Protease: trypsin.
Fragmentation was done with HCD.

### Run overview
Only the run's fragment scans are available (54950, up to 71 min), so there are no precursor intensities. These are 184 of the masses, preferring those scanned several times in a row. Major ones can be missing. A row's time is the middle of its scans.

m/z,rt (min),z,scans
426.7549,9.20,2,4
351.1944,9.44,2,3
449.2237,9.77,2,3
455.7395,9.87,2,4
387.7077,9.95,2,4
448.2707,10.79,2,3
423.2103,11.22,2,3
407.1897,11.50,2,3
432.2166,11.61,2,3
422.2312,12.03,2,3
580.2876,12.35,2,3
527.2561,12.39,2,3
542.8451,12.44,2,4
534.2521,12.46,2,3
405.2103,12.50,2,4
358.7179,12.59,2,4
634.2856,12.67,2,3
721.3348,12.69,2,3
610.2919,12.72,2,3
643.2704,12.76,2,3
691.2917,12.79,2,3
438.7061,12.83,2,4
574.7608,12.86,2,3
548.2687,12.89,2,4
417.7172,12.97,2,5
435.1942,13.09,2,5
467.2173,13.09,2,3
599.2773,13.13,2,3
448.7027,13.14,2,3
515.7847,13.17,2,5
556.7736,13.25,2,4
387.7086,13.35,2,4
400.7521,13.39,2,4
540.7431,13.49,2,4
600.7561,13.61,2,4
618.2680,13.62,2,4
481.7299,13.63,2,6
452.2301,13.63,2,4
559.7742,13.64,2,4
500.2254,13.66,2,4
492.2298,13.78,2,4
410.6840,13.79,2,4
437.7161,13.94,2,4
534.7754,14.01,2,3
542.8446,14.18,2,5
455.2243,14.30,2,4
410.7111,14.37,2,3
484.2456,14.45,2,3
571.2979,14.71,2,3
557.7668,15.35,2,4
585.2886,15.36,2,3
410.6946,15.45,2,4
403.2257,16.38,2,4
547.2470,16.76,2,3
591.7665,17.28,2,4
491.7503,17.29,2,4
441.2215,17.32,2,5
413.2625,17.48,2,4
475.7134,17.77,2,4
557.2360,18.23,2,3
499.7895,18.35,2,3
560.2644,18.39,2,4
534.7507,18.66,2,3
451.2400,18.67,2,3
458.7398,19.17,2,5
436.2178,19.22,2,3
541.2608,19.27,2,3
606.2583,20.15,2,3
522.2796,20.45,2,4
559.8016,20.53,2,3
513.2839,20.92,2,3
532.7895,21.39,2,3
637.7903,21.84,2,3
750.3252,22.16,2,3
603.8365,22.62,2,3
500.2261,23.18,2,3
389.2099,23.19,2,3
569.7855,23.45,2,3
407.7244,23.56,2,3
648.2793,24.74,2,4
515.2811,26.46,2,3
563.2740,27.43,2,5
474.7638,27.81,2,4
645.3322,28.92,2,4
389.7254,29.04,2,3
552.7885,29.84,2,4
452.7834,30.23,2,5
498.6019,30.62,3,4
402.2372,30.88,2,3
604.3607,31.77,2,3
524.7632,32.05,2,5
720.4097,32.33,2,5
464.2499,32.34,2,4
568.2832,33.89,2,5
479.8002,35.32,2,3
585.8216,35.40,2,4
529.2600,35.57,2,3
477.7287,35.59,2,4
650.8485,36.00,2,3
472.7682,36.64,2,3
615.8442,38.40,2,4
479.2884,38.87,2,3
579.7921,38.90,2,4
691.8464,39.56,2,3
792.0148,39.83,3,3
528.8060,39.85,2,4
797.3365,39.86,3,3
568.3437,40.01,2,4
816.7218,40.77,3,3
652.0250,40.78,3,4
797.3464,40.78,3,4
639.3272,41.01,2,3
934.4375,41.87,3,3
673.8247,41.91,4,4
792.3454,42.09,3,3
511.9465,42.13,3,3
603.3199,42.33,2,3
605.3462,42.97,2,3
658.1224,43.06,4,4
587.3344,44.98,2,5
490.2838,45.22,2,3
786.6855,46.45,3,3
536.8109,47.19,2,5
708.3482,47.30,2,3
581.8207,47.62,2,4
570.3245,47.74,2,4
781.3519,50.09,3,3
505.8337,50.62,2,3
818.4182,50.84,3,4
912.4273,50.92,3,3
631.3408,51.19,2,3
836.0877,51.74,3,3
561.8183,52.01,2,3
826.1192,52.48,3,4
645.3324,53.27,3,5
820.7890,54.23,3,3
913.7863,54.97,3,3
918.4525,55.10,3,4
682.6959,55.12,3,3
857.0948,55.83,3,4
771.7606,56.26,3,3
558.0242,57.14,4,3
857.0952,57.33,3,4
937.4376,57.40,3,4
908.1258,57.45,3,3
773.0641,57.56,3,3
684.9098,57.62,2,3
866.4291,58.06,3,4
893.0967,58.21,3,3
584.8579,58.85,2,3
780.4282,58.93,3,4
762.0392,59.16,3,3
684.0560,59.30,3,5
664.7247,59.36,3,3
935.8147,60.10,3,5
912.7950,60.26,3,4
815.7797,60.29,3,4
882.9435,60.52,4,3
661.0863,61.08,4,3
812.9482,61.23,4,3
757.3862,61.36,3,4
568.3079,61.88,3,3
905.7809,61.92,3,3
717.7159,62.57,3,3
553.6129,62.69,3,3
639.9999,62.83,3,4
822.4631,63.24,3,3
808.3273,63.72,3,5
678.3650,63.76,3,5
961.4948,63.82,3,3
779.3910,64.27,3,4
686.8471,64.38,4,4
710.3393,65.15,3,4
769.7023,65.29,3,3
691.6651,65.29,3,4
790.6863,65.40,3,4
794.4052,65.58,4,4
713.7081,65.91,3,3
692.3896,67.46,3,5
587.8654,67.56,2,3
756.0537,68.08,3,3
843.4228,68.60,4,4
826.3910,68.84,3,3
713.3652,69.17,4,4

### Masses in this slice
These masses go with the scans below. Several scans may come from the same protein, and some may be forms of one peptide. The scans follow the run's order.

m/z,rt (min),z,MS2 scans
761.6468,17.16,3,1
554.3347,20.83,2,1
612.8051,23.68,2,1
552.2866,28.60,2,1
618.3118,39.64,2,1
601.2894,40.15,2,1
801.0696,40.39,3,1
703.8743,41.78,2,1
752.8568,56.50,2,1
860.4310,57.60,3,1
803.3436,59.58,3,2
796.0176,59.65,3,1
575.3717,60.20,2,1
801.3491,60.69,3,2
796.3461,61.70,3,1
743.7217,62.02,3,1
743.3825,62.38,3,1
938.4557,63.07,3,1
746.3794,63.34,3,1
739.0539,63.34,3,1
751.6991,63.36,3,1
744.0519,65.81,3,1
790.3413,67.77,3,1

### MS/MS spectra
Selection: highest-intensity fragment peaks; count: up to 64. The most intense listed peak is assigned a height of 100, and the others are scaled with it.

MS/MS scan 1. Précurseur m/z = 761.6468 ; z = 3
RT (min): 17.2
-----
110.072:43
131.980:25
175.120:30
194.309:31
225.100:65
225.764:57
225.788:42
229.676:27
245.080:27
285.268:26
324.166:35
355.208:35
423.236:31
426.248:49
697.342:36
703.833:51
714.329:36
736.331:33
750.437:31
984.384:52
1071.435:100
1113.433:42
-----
Ion assignments:
y3 +HAK	355.208
y4 +A	426.248
y10	1071.435
b2 +SH	225.100
b3 +V	324.166
b4 +V	423.236
b9	984.384
b10 +E	1113.433
b7-H2O	736.331
imm. H	110.072
Proposed peptide: SHVVDESDDEVGDDENDAHAK, probability 0.90

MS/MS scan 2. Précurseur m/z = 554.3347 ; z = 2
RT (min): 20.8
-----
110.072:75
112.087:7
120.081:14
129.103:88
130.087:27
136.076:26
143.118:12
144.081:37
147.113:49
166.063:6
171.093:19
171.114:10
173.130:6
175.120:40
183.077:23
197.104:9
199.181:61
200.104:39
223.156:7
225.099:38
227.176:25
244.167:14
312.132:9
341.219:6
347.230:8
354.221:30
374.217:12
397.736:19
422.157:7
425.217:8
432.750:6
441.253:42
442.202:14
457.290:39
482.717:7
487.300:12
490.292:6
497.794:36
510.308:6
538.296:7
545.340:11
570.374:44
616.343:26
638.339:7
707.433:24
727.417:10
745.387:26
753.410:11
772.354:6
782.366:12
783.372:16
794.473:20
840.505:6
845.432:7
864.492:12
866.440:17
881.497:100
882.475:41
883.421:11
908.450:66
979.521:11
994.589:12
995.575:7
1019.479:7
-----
Ion assignments:
y1 +K	147.113
y2 +P	244.167
y4 +GR	457.290
y5 +L	570.374
y6 +H	707.433
y6^2+	354.221
y7 +S	794.473
y7^2+	397.736
y8 +S	881.497
y8^2+	441.253
y9 +L	994.589
y9^2+	497.794
b2 +IL	227.176
b5 +SSH	538.296
y1-H2O	129.103
y1-NH3	130.087
a2	199.181
a5	510.308
int LG-CO	143.118
int LG	171.114
int SH-CO	197.104
int SH	225.099
int SSH	312.132
int LSSH	425.217
imm. H	110.072
imm. R-NH3	112.087
Proposed peptide: ILSSHLGRPK, probability 0.99

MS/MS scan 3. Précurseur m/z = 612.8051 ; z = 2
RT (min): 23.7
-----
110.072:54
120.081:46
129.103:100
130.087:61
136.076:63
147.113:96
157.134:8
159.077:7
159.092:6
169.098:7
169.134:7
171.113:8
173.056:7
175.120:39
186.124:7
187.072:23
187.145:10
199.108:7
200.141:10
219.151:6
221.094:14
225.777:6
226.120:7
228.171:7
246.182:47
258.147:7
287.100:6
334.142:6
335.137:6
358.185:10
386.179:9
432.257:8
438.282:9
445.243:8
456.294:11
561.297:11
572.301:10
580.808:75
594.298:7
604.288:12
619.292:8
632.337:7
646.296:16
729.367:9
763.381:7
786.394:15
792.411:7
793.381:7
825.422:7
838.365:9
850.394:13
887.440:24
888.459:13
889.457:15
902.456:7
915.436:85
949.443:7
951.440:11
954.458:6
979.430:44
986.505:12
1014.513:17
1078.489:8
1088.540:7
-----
Ion assignments:
y1 +K	147.113
y2 +V	246.182
y8	954.458
b3 +NRD	386.179
b5 +M(+15.99)L	646.296
b6 +F	793.381
b7 +G	850.394
b8 +E	979.430
b9 +V	1078.489
y1-H2O	129.103
y1-NH3	130.087
y2-H2O	228.171
y5-H2O	561.297
b6-CH4SO	729.367
b7-CH4SO	786.394
b8-CH4SO	915.436
a3	358.185
a8	951.440
precursor-CH4SO^2+	580.808
precursor-NH3^2+	604.288
int FGE	334.142
imm. F	120.081
Proposed peptide: NRDM(+15.99)LFGEVK, probability 0.99

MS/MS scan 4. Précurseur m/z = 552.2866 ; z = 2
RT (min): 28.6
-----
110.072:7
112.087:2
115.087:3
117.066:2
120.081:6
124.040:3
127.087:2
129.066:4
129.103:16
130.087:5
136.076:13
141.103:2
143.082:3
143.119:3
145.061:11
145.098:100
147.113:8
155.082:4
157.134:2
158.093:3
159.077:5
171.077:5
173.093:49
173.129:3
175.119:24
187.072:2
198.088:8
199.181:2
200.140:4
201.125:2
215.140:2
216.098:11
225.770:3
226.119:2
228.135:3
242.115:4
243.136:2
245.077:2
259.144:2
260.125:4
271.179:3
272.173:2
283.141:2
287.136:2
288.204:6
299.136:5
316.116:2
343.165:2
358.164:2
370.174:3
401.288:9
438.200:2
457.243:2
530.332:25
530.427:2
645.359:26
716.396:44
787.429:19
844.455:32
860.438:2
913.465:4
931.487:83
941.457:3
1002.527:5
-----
Ion assignments:
y1 +R	175.119
y2 +L	288.204
y3 +L	401.288
y4 +E	530.332
y5 +D	645.359
y6 +A	716.396
y7 +A	787.429
y8 +G	844.455
y9 +S	931.487
y10 +A	1002.527
b2 +TA	173.093
b3 +S	260.125
y1-NH3	158.093
y2-NH3	271.179
y9-H2O^2+	457.243
b2-H2O	155.082
b3-H2O	242.115
b4-H2O	299.136
b5-H2O	370.174
a2	145.098
int AA-CO	115.087
int SG-CO	117.066
int GA	129.066
int AA	143.082
int SG	145.061
int AS	159.077
int AD	187.072
int ASG-H2O	198.088
int EL-CO	215.140
int ASG	216.098
int EL	243.136
int DE	245.077
int ASGA	287.136
int ADE	316.116
int DEL	358.164
imm. R-NH3	112.087
Proposed peptide: TASGAADELLR, probability 0.99

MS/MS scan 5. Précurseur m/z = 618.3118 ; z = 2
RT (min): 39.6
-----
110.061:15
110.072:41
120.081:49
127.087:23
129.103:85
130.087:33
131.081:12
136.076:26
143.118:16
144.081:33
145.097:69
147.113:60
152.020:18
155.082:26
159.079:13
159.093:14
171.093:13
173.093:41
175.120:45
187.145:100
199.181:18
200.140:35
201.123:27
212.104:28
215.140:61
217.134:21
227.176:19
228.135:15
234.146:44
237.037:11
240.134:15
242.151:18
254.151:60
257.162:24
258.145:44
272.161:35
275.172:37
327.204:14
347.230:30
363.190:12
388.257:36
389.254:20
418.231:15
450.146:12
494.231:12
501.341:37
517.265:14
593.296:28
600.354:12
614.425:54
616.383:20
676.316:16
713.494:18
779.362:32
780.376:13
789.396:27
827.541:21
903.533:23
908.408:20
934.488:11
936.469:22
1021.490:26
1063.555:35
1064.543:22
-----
Ion assignments:
y1 +K	147.113
y3 +TD	363.190
y4 +M	494.231
y7 +GVE	779.362
y8 +E	908.408
y9 +L	1021.490
b2 +TL	215.140
y1-H2O	129.103
y1-NH3	130.087
a2	187.145
Proposed peptide: TLLEGVEMTDK, probability 0.99

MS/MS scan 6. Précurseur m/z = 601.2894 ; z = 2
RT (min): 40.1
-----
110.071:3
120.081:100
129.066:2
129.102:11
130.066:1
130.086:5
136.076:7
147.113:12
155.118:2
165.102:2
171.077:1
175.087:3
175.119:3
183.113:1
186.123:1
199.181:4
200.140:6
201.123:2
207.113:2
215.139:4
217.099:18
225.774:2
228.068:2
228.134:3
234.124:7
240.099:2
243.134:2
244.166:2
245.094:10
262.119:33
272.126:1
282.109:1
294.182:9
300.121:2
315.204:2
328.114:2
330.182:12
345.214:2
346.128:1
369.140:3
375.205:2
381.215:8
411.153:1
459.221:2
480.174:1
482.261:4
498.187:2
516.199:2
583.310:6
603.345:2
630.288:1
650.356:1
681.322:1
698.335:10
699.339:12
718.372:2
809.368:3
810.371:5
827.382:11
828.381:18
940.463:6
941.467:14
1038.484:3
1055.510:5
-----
Ion assignments:
y1 +K	147.113
y2 +F	294.182
y3 +S	381.215
y4 +T	482.261
y5 +T	583.310
y6 +D	698.335
y7 +E	827.382
y8 +I	940.463
b2 +FN	262.119
b3 +I	375.205
y1-H2O	129.102
y1-NH3	130.086
y7-H2O	809.368
b2-NH3	245.094
a2	234.124
int NI-CO	200.140
int IE-CO	215.139
int NI	228.134
int IE	243.134
int EDT-H2O	328.114
int EDT	346.128
imm. F	120.081
Proposed peptide: FNIEDTTSFK, probability 0.99

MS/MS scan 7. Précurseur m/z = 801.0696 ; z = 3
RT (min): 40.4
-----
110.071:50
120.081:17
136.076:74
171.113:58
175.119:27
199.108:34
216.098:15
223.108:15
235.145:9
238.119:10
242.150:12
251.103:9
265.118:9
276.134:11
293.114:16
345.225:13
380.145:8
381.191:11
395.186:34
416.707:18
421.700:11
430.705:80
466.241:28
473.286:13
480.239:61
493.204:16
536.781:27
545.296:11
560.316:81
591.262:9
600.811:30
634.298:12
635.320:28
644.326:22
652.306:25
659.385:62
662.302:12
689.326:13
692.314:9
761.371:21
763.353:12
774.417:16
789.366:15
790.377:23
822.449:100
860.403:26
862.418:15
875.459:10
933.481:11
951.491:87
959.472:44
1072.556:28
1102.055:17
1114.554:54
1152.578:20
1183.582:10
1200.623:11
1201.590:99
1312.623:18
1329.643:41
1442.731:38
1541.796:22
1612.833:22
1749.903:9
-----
Ion assignments:
y1 +R	175.119
y3 +GL	345.225
y4 +Q	473.286
y5 +S	560.316
y6 +V	659.385
y7 +Y	822.449
y8 +E	951.491
y9 +Y	1114.554
y10 +S	1201.590
y11 +Q	1329.643
y12 +L	1442.731
y13 +V	1541.796
y14 +A	1612.833
y15 +H	1749.903
y15^2+	875.459
y20^2+	1102.055
y21^2+ +T	1152.578
b2 +PT	199.108
b7	652.306
b8 +H	789.366
b8^2+	395.186
b9 +A	860.403
b9^2+	430.705
b10 +V	959.472
b10^2+	480.239
b11 +L	1072.556
b11^2+	536.781
b12 +Q	1200.623
b12^2+	600.811
b13^2+ +S	644.326
b15^2+ +YE	790.377
y8-H2O	933.481
y11-NH3	1312.623
b3-H2O	238.119
b7-H2O	634.298
b9-H2O^2+	421.700
b12-NH3	1183.582
b13-H2O^2+	635.320
a2	171.113
a8	761.371
int QS	216.098
int SY-CO	223.108
int LQ	242.150
int SY	251.103
int YE-CO	265.118
int YE	293.114
int SYE	380.145
imm. H	110.071
imm. Y	136.076
Proposed peptide: PTGTGTHHAVLQSYEYVSQGLR, probability 0.99

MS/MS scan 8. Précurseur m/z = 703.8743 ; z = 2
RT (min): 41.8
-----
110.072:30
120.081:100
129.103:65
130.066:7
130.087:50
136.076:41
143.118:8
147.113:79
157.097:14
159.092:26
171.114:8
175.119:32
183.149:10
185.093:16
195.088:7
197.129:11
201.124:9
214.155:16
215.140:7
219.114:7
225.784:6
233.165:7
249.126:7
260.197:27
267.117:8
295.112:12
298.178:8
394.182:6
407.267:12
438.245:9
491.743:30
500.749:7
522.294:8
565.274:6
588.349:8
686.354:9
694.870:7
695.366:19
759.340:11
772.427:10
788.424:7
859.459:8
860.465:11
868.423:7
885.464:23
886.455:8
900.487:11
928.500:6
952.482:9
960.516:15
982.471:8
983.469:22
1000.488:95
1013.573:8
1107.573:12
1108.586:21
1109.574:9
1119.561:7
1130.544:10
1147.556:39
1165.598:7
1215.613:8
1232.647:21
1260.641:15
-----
Ion assignments:
y1 +K	147.113
y2 +L	260.197
y3 +F	407.267
y4 +D	522.294
y8	952.482
y9 +R	1108.586
y10 +G	1165.598
b8	885.464
b9 +D	1000.488
b9^2+	500.749
b10 +F	1147.556
b11 +L	1260.641
y1-H2O	129.103
y1-NH3	130.087
b4-NH3	438.245
b9-H2O	982.471
b9-NH3	983.469
b9-H2O^2+	491.743
b10-H2O^2+	565.274
a2	214.155
a10	1119.561
a11	1232.647
precursor-H2O^2+	694.870
precursor-NH3^2+	695.366
int IG-CO	143.118
int IG	171.114
int AF	219.114
imm. F	120.081
Proposed peptide: QIGRPAFDDFLK, probability 0.99

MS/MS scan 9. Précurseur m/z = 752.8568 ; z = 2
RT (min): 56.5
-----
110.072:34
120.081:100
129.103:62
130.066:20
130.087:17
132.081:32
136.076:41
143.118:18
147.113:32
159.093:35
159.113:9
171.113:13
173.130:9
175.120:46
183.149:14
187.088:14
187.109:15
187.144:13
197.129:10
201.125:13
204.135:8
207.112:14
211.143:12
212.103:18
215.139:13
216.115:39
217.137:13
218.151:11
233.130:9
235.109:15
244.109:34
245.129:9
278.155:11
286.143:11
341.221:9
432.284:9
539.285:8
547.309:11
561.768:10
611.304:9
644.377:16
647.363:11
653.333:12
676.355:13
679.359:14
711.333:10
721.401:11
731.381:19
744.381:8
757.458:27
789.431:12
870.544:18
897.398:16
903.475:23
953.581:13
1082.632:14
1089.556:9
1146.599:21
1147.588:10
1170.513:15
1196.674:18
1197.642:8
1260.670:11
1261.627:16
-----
Ion assignments:
y1 +K	147.113
y2 +A	218.151
y4 +TL	432.284
y5 +D	547.309
y6 +E	676.355
y7 +L	789.431
y8 +N	903.475
y9 +W	1089.556
y10 +G	1146.599
y11 +D	1261.627
b2 +GW	244.109
y1-H2O	129.103
y1-NH3	130.087
y2-NH3	201.125
a2	216.115
imm. W	159.093
Proposed peptide: GWDGWNLEDTLAK, probability 0.99

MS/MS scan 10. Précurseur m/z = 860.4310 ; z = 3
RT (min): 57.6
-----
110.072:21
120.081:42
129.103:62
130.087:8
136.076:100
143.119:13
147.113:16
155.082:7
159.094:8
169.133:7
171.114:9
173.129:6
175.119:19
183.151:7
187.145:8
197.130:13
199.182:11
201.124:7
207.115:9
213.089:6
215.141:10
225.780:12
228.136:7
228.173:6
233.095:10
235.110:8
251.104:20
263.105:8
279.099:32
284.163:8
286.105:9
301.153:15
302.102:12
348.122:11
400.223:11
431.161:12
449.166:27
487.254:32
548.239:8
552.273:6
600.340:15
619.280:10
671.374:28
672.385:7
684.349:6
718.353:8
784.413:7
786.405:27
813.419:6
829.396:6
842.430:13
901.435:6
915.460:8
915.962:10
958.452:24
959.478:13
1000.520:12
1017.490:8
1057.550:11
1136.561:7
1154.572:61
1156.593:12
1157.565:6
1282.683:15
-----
Ion assignments:
y1 +K	147.113
y3 +D(-18.01)G	301.153
y4 +V	400.223
y5 +S	487.254
y6 +I	600.340
y16^2+	784.413
y18^2+ +FD	915.460
y20^2+ +GI	1000.520
b2 +YD	279.099
y1-H2O	129.103
y1-NH3	130.087
b3-H2O	348.122
b4-H2O	449.166
b6-H2O	619.280
b13-H2O^2+	718.353
a2	251.104
imm. F	120.081
imm. Y	136.076
y18^2+ isotope	915.962
Proposed peptide: YDSTLGIFDVDVKPVGTDGISVD(-18.01)GK, probability 0.40

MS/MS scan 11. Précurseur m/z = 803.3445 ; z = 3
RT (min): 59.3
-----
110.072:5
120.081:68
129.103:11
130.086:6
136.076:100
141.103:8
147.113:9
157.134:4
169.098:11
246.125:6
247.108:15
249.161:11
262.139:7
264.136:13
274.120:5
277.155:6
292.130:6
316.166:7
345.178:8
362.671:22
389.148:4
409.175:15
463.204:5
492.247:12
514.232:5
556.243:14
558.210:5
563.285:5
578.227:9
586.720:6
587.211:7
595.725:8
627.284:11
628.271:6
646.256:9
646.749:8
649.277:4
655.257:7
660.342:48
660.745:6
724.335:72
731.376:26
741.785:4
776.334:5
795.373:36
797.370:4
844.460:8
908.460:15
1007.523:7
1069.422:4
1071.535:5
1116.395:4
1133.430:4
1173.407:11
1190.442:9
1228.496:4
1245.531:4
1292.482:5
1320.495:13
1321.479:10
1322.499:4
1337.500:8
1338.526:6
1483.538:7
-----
Ion assignments:
y1 +K	147.113
y2 +D	262.139
y5 +SFM	627.284
y6 +P	724.335
y6^2+	362.671
y7 +A	795.373
y8 +I	908.460
b2 +QY	292.130
b9	1133.430
b10 +G	1190.442
b11 +F	1337.500
y1-H2O	129.103
y1-NH3	130.086
b2-H2O	274.120
b3-NH3	389.148
b9-CH4SO	1069.422
b9-NH3	1116.395
b10-NH3	1173.407
b11-NH3	1320.495
b12-NH3	1483.538
a2	264.136
int AP-CO	141.103
int AP	169.098
int YI-CO	249.161
int YI	277.155
int PSFM	463.204
int PSFMD	578.227
imm. F	120.081
imm. Y	136.076
Proposed peptide: QYNM(+15.99)DNTLDGFYIAPSFMDK, carrying a sodium ion in place of a proton (+21.982 Da) at an undetermined site, probability 0.90

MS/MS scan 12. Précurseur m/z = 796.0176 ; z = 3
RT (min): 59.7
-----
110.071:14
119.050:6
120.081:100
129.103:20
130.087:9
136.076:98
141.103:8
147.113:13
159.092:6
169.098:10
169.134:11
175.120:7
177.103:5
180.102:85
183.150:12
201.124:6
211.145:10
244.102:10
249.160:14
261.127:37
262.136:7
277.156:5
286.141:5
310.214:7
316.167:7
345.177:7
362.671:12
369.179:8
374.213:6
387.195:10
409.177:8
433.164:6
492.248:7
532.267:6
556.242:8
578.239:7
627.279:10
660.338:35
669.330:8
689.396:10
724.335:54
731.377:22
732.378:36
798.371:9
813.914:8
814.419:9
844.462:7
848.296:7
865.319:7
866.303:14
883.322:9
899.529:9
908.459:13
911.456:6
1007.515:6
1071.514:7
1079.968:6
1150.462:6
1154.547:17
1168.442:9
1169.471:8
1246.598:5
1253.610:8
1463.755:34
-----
Against scan 11, this peptide measures about 21.98 Da lighter. The peaks in common include scan 11's y1, y2, y5, y6, y6^2+ and y8. Shifted by that mass: that scan's b10 to 1168.442.
Ion assignments:
y1 +K	147.113
y2 +D	262.136
y5 +SFM	627.279
y6 +P	724.335
y6^2+	362.671
y8 +IA	908.459
y9 +Y	1071.514
b7	883.322
b10 +LDG	1168.442
y1-H2O	129.103
y1-NH3	130.087
b7-H2O	865.319
b7-NH3	866.303
b10-H2O	1150.462
int LDG	286.141
imm. F	120.081
imm. Y	136.076
Proposed peptide: QYNM(+15.99)DNTLDGFYIAPSFMDK, probability 0.90

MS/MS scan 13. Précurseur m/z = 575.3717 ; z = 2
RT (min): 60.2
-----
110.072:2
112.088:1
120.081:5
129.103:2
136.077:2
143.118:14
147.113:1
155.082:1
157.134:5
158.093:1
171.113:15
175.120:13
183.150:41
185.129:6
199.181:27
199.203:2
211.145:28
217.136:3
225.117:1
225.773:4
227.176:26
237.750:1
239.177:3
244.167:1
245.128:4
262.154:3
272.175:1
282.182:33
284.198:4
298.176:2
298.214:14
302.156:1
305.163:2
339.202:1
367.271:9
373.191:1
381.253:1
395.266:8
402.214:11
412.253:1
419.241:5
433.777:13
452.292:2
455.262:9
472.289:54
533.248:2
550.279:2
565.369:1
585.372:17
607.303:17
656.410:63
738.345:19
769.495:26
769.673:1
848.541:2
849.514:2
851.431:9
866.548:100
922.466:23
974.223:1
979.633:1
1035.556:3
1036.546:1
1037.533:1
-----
Ion assignments:
y1 +R	175.120
y2 +S	262.154
y4 +PL	472.289
y5 +I	585.372
y6 +A	656.410
y7 +L	769.495
y8 +P	866.548
y8^2+	433.777
y9 +I	979.633
b2 +GL	171.113
b3 +I	284.198
b4 +P	381.253
b6 +LA	565.369
y1-NH3	158.093
y2-NH3	245.128
y4-NH3	455.262
y8-H2O	848.541
y8-NH3	849.514
a2	143.118
int LA-CO	157.134
int IP-CO	183.150
int LA	185.129
int IP	211.145
int PLA	282.182
int PLS	298.176
int IPLA	395.266
imm. R-NH3	112.088
Proposed peptide: GLIPLAIPLSR, probability 0.99
Likely interfering peptide: LLALMGMPFR [z=2] - b2 227.176, b3 298.214, y3 419.241, y4 550.279, y5 607.303, y6 738.345, y7 851.431, y8 922.466, y9 1035.556

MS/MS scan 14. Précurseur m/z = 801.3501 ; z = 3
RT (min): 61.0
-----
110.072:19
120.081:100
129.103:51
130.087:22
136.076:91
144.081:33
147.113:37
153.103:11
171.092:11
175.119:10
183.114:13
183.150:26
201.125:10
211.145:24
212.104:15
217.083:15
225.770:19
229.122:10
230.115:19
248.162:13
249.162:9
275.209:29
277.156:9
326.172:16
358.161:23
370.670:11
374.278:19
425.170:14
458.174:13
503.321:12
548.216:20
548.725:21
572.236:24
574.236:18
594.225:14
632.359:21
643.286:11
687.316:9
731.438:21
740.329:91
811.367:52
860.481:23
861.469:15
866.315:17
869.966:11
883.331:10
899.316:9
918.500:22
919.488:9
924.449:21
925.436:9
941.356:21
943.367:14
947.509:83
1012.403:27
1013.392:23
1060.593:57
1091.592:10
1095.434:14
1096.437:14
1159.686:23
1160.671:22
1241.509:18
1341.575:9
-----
Compared with scan 12, this peptide measures about 16.00 Da heavier. The peaks in common include scan 12's b7 and y1. Shifted by that mass, divided by the ion's charge: scan 12's y5 to 643.286, y6 to 740.329, y6^2+ to 370.670, y8 to 924.449.
Ion assignments:
y1 +K	147.113
y5	643.286
y6 +P	740.329
y6^2+	370.670
y7 +A	811.367
y8 +I	924.449
y16^2+	925.436
b7	883.331
y1-H2O	129.103
y1-NH3	130.087
b7-NH3	866.315
int PSFM(+15.99)D	594.225
imm. F	120.081
imm. Y	136.076
Proposed peptide: QYNM(+15.99)DNTLDGFYIAPSFM(+15.99)DK, probability 0.90

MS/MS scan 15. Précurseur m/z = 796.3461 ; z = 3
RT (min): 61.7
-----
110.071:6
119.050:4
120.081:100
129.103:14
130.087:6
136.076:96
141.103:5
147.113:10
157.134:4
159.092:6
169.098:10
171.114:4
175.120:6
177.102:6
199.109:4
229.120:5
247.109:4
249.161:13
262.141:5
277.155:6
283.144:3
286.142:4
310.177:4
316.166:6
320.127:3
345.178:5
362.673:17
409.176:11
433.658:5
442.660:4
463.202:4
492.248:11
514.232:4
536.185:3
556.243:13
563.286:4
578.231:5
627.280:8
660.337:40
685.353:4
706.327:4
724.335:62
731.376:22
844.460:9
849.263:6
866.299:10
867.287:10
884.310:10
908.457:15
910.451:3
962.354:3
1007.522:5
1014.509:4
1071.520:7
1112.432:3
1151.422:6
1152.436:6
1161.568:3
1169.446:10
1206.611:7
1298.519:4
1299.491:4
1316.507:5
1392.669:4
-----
Ion assignments:
y1 +K	147.113
y2 +D	262.141
y5 +SFM	627.280
y6 +P	724.335
y6^2+	362.673
y8 +IA	908.457
y9 +Y	1071.520
b7	884.310
b9 +LD	1112.432
b10 +G	1169.446
b11 +F	1316.507
y1-H2O	129.103
y1-NH3	130.087
y6-H2O	706.327
b4-H2O	536.185
b7-H2O	866.299
b7-NH3	867.287
b10-H2O	1151.422
b11-NH3	1299.491
int AP-CO	141.103
int AP	169.098
int LD	229.120
int YI-CO	249.161
int YI	277.155
int LDG	286.142
int DGF	320.127
int PSFM	463.202
int PSFMD	578.231
imm. F	120.081
imm. Y	136.076
b10-H2O isotope	1152.436
Proposed peptide: QYN(+0.98)M(+15.99)DNTLDGFYIAPSFMDK, probability 0.45; or QYNM(+15.99)DN(+0.98)TLDGFYIAPSFMDK, probability 0.40

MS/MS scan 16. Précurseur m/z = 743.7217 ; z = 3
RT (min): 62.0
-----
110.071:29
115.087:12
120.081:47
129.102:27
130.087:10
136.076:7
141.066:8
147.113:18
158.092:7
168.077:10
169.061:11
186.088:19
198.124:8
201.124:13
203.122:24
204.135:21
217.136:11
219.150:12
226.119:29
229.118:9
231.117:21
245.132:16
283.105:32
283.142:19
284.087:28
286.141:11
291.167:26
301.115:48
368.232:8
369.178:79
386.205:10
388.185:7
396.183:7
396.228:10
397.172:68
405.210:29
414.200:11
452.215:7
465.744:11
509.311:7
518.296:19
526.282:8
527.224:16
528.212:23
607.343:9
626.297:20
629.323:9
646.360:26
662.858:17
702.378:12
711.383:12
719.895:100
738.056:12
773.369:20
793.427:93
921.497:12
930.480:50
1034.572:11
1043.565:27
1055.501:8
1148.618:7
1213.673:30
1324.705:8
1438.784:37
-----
Ion assignments:
y1 +K	147.113
y2 +G	204.135
y3 +S	291.167
y4 +N	405.210
y5 +I	518.296
y6 +Q	646.360
y7 +F	793.427
y8 +H	930.480
y8^2+	465.744
y9 +L	1043.565
y11 +GL	1213.673
y11^2+	607.343
y13 +PQ	1438.784
y13^2+	719.895
b2 +QG	186.088
b3 +D	301.115
b4 +I	414.200
y1-H2O	129.102
y1-NH3	130.087
y4-NH3	388.185
y6-NH3	629.323
y12-NH3	1324.705
y12-NH3^2+	662.858
y13-NH3^2+	711.383
b2-H2O	168.077
b2-NH3	169.061
b3-H2O	283.105
b3-NH3	284.087
b4-NH3	397.172
b5-NH3	528.212
b6-H2O	626.297
b7-H2O	773.369
b10-H2O	1055.501
a2	158.092
a4	386.205
int PQ-CO	198.124
int DI-CO	201.124
int MV-CO	203.122
int IM-CO	217.136
int PQ	226.119
int DI	229.118
int MV	231.117
int IM	245.132
int PQG	283.142
int GDI	286.141
int PQGL	396.228
int PQGLL	509.311
int LHFQ	526.282
imm. H	110.071
imm. F	120.081
Proposed peptide: QGDIMVFPQGLLHFQINSGK, probability 0.99

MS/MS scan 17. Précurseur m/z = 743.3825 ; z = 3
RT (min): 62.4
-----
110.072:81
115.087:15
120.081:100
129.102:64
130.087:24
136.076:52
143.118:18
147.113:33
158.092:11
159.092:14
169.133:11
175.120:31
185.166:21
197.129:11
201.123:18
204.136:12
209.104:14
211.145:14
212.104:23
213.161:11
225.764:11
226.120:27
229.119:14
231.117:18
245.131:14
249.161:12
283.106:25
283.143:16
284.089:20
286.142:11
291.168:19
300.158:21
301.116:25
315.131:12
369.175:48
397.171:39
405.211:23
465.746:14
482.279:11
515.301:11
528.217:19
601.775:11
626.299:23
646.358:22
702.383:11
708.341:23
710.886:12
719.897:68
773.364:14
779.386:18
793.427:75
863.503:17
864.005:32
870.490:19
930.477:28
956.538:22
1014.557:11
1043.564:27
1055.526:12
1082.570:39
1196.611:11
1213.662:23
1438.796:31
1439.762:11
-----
Against scan 16, the neutral mass is about 1.02 Da lighter. Recurring here: scan 16's y6, y7, y8, y8^2+, y9, y11, y13 and y13^2+.
Ion assignments:
y1 +K	147.113
y2 +G	204.136
y3 +S	291.168
y4 +N	405.211
y6 +QI	646.358
y7 +F	793.427
y8 +H	930.477
y8^2+	465.746
y9 +L	1043.564
y11 +GL	1213.662
y13 +PQ	1438.796
y13^2+	719.897
b3 +(-17.03)-QGD	284.089
b4 +I	397.171
y1-H2O	129.102
y1-NH3	130.087
y13-H2O^2+	710.886
int DI-CO	201.123
int PQ	226.120
int DI	229.119
int FP	245.131
int PQG	283.143
int GDI	286.142
imm. H	110.072
imm. F	120.081
Proposed peptide: (-17.03)-QGDIM(+15.99)VFPQGLLHFQINSGK, probability 0.90

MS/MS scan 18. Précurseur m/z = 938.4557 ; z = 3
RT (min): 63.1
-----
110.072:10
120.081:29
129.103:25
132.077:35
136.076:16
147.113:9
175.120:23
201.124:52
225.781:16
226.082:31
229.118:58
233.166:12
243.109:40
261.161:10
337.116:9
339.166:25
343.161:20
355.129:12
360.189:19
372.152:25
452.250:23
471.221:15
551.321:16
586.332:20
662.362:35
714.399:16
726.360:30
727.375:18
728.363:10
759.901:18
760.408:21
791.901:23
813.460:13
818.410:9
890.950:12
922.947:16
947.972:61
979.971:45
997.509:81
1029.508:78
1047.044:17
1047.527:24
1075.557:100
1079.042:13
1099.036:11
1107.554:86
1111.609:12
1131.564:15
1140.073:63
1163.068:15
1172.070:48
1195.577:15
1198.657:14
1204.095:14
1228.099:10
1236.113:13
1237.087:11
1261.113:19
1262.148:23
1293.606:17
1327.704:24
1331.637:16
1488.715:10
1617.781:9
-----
Ion assignments:
y1 +R	175.120
y6	726.360
y12^2+	727.375
y13^2+ +E	791.901
y15^2+ +FD	922.947
y16^2+ +N	979.971
y17^2+ +V	1029.508
y18^2+ +V	1079.042
y19^2+ +G	1107.554
y20^2+ +E	1172.070
y21^2+ +Q	1236.113
b2 +VE	229.118
b3 +N	343.161
b4 +Q	471.221
y6-CH4SO	662.362
y13-CH4SO^2+	759.901
y15-CH4SO^2+	890.950
y16-CH4SO^2+	947.972
y17-CH4SO^2+	997.509
y18-CH4SO^2+	1047.044
y19-CH4SO^2+	1075.557
y19-NH3^2+	1099.036
y20-CH4SO^2+	1140.073
y20-H2O^2+	1163.068
y21-CH4SO^2+	1204.095
a2	201.124
int ENQ	372.152
imm. F	120.081
y13-CH4SO^2+ isotope	760.408
Proposed peptide: VENQEGVVNFDEILRETDSFM(+15.99)VAR, probability 0.99

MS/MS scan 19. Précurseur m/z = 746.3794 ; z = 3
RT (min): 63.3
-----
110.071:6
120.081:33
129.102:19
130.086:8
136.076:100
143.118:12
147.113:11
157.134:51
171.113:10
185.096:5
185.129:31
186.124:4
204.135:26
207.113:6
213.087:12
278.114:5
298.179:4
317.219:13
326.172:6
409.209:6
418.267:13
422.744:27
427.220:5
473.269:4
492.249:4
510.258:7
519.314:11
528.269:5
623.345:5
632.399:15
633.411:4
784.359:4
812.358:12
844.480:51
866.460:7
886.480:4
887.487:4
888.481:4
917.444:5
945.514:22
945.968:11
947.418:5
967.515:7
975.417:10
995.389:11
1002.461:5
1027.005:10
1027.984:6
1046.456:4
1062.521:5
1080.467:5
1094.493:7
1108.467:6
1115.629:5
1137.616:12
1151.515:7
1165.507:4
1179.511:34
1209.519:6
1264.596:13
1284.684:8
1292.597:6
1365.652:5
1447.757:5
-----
Ion assignments:
y1 +K	147.113
y2 +G	204.135
y3 +L	317.219
y4 +T	418.267
y5 +T	519.314
y6 +L	632.399
y8 +PD	844.480
y8^2+	422.744
y9^2+ +T	473.269
y11 +GI	1115.629
y19^2+	1027.005
y20^2+ +A	1062.521
b2 +LA	185.129
b8	812.358
b9 +Y	975.417
b11 +FG	1179.511
b12 +I	1292.597
y1-H2O	129.102
y1-NH3	130.086
y2-H2O	186.124
y12-NH3^2+	623.345
a2	157.134
a8	784.359
a11	1151.515
a12	1264.596
int GI-CO	143.118
int GI	171.113
int PD	213.087
int YGG	278.114
int PDL	326.172
int ITPD	427.220
int PDLTT	528.269
imm. F	120.081
imm. Y	136.076
Proposed peptide: LAYGGAQEYFGITPDLTTLGK with a sodium ion in place of a proton (+21.982 Da) (unlocalised), probability 0.90

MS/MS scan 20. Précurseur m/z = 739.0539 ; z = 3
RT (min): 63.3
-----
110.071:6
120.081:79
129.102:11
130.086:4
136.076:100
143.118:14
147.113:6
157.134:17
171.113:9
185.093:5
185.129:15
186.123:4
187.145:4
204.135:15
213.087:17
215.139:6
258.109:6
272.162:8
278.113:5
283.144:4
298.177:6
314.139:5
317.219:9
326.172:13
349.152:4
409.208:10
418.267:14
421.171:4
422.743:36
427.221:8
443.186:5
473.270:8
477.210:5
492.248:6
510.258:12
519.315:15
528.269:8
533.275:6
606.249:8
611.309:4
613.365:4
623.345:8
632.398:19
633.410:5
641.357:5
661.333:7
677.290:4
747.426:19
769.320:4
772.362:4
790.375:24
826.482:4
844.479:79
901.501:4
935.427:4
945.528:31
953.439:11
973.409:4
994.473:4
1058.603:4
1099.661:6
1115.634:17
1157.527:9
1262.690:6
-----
Relative to scan 19, this peptide measures about 21.98 Da lighter. Recurring here: scan 19's y3, y4, y5, y6, y8, y8^2+, y9^2+ and y11. Moved by the same mass: that scan's b8 to 790.375, b9 to 953.439, b11 to 1157.527.
Ion assignments:
y1 +K	147.113
y2 +G	204.135
y3 +L	317.219
y4 +T	418.267
y5 +T	519.315
y6 +L	632.398
y7 +D	747.426
y8 +P	844.479
y8^2+	422.743
y9 +T	945.528
y9^2+	473.270
y10 +I	1058.603
y11 +G	1115.634
b2 +LA	185.129
b6	533.275
b7 +Q	661.333
b8 +E	790.375
b9 +Y	953.439
b11 +FG	1157.527
y1-H2O	129.102
y1-NH3	130.086
y2-H2O	186.123
y12-NH3^2+	623.345
b8-H2O	772.362
b9-H2O	935.427
a2	157.134
int GI-CO	143.118
int GI	171.113
int PD-CO	185.093
int IT-CO	187.145
int PD	213.087
int IT	215.139
int QE	258.109
int GIT	272.162
int YGG	278.113
int PDL	326.172
int AYGG	349.152
int QEY	421.171
int ITPD	427.221
int PDLTT	528.269
imm. F	120.081
imm. Y	136.076
Proposed peptide: LAYGGAQEYFGITPDLTTLGK, probability 0.90

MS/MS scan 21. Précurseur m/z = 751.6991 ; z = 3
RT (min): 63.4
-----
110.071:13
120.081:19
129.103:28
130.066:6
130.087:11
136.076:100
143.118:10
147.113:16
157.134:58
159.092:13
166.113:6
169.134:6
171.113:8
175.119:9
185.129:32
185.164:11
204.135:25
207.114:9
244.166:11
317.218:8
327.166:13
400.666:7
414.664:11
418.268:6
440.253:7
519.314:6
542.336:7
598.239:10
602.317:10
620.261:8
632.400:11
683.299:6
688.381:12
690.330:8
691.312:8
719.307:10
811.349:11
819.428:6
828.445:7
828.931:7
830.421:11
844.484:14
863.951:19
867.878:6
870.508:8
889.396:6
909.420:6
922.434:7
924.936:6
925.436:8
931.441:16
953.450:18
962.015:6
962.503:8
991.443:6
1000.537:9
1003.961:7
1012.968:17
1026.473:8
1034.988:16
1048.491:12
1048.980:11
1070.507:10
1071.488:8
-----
Against scan 20, this peptide measures about 37.94 Da heavier. Recurring here: that scan's b2, y1, y2, y3, y4, y5, y6 and y8.
Ion assignments:
y1 +K	147.113
y2 +G	204.135
y3 +L	317.218
y4 +T	418.268
y5 +T	519.314
y6 +L	632.400
y8 +PD	844.484
y17^2+	924.936
y18^2+ +G	953.450
y19^2+ +Y	1034.988
y19^3+	690.330
y20^2+ +A	1070.507
b2 +LA	185.129
y1-H2O	129.103
y1-NH3	130.087
y19-NH3^2+	1026.473
a2	157.134
int GI-CO	143.118
int GI	171.113
imm. F	120.081
imm. Y	136.076
y17^2+ isotope	925.436
Proposed peptide: LAYGGAQEYFGITPDLTTLGK + a potassium ion in place of a proton (+37.956 Da) (site open), probability 0.90

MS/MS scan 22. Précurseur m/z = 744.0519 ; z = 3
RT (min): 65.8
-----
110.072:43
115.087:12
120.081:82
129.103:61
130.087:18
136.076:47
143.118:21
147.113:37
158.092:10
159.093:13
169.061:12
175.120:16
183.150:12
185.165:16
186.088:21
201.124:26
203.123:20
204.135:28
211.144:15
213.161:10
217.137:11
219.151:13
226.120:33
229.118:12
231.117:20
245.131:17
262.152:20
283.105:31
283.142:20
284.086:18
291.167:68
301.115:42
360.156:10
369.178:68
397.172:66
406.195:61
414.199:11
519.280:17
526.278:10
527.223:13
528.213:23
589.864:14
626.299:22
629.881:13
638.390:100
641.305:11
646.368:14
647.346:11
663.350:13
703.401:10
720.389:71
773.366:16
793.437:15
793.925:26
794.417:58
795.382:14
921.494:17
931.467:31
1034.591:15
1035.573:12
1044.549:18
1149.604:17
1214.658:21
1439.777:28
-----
Compared with scan 16, the neutral mass is about 0.99 Da heavier. Recurring here: scan 16's b2, b3, b4, y1, y2 and y3. Moved by the same mass: that scan's y4 to 406.195, y5 to 519.280, y8 to 931.467, y9 to 1044.549, y11 to 1214.658.
Ion assignments:
y1 +K	147.113
y2 +G	204.135
y3 +S	291.167
y4 +N(+0.98)	406.195
y5 +I	519.280
y8 +HFQ	931.467
y9 +L	1044.549
y11 +GL	1214.658
y13 +PQ	1439.777
y13^2+	720.389
y14^2+ +F	793.925
b2 +QG	186.088
b3 +D	301.115
b4 +I	414.199
y1-H2O	129.103
y1-NH3	130.087
y12-NH3^2+	663.350
b2-NH3	169.061
b3-H2O	283.105
b3-NH3	284.086
b4-NH3	397.172
b5-NH3	528.213
b6-H2O	626.299
b7-H2O	773.366
a2	158.092
int DI-CO	201.124
int MV-CO	203.123
int IM-CO	217.137
int PQ	226.120
int DI	229.118
int MV	231.117
int IM	245.131
int PQG	283.142
int LHFQ	526.278
int PQGLLH	646.368
imm. H	110.072
imm. F	120.081
Proposed peptide: QGDIMVFPQGLLHFQIN(+0.98)SGK, probability 0.99

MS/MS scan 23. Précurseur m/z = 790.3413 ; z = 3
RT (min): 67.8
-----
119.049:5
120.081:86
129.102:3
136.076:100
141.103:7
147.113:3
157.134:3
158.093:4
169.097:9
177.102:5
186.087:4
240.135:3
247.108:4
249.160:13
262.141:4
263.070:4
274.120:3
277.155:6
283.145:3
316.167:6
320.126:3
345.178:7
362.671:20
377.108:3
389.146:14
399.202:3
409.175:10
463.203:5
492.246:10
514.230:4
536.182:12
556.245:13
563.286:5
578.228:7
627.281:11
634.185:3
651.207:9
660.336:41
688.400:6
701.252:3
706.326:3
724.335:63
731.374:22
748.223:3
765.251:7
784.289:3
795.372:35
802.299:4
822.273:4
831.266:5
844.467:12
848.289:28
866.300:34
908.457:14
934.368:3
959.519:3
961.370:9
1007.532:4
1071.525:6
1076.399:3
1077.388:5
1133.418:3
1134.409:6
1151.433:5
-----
Against scan 12, the neutral mass is about 17.03 Da lighter. The peaks in common include that scan's y1, y2, y5, y6, y6^2+, y8 and y9. Shifted by that mass: scan 12's b7 to 866.300, b10 to 1151.433.
Ion assignments:
y1 +K	147.113
y2 +D	262.141
y5 +SFM	627.281
y6 +P	724.335
y6^2+	362.671
y7 +A	795.372
y8 +I	908.457
y9 +Y	1071.525
b3 +QYN(-17.03)	389.146
b4 +M(+15.99)	536.182
b5 +D	651.207
b6 +N	765.251
b7 +T	866.300
b10 +LDG	1151.433
y1-H2O	129.102
y6-H2O	706.326
b2-H2O	274.120
b5-NH3	634.185
b6-CH4SO	701.252
b6-NH3	748.223
b7-CH4SO	802.299
b7-H2O	848.289
b8-H2O	961.370
b9-H2O	1076.399
b9-NH3	1077.388
b10-H2O	1133.418
b10-NH3	1134.409
int AP-CO	141.103
int AP	169.097
int YI-CO	249.160
int M(+15.99)D	263.070
int YI	277.155
int DGF	320.126
int PSFM	463.203
int PSFMD	578.228
imm. F	120.081
imm. Y	136.076
Proposed peptide: QYN(-17.03)M(+15.99)DNTLDGFYIAPSFMDK, probability 0.60; or QYNM(+15.99)DN(-17.03)TLDGFYIAPSFMDK, probability 0.10; or Q(-17.03)YNM(+15.99)DNTLDGFYIAPSFMDK, probability 0.05

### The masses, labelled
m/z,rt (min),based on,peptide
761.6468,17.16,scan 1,SHVVDESDDEVGDDENDAHAK
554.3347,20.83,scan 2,ILSSHLGRPK
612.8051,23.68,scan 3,NRDM(+15.99)LFGEVK
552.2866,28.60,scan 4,TASGAADELLR
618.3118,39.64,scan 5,TLLEGVEMTDK
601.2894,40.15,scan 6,FNIEDTTSFK
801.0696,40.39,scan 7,PTGTGTHHAVLQSYEYVSQGLR
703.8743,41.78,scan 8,QIGRPAFDDFLK
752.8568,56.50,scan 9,GWDGWNLEDTLAK
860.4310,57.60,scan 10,YDSTLGIFDVDVKPVGTDGISVD(-18.01)GK (only a guess)
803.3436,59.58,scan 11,"QYNM(+15.99)DNTLDGFYIAPSFMDK plus a sodium ion in place of a proton (+21.982 Da), site not determined"
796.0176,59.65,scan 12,QYNM(+15.99)DNTLDGFYIAPSFMDK
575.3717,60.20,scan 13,GLIPLAIPLSR
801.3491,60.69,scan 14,QYNM(+15.99)DNTLDGFYIAPSFM(+15.99)DK
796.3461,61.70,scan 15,QYN(+0.98)M(+15.99)DNTLDGFYIAPSFMDK (only a guess)
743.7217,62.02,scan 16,QGDIMVFPQGLLHFQINSGK
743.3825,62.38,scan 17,(-17.03)-QGDIM(+15.99)VFPQGLLHFQINSGK
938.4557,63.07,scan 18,VENQEGVVNFDEILRETDSFM(+15.99)VAR
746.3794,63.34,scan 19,"LAYGGAQEYFGITPDLTTLGK plus a sodium ion in place of a proton (+21.982 Da), site not determined"
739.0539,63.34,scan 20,LAYGGAQEYFGITPDLTTLGK
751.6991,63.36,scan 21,"LAYGGAQEYFGITPDLTTLGK, carrying a potassium ion in place of a proton (+37.956 Da) at an undetermined site"
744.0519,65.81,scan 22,QGDIMVFPQGLLHFQIN(+0.98)SGK
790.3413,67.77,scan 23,QYN(-17.03)M(+15.99)DNTLDGFYIAPSFMDK (uncertain)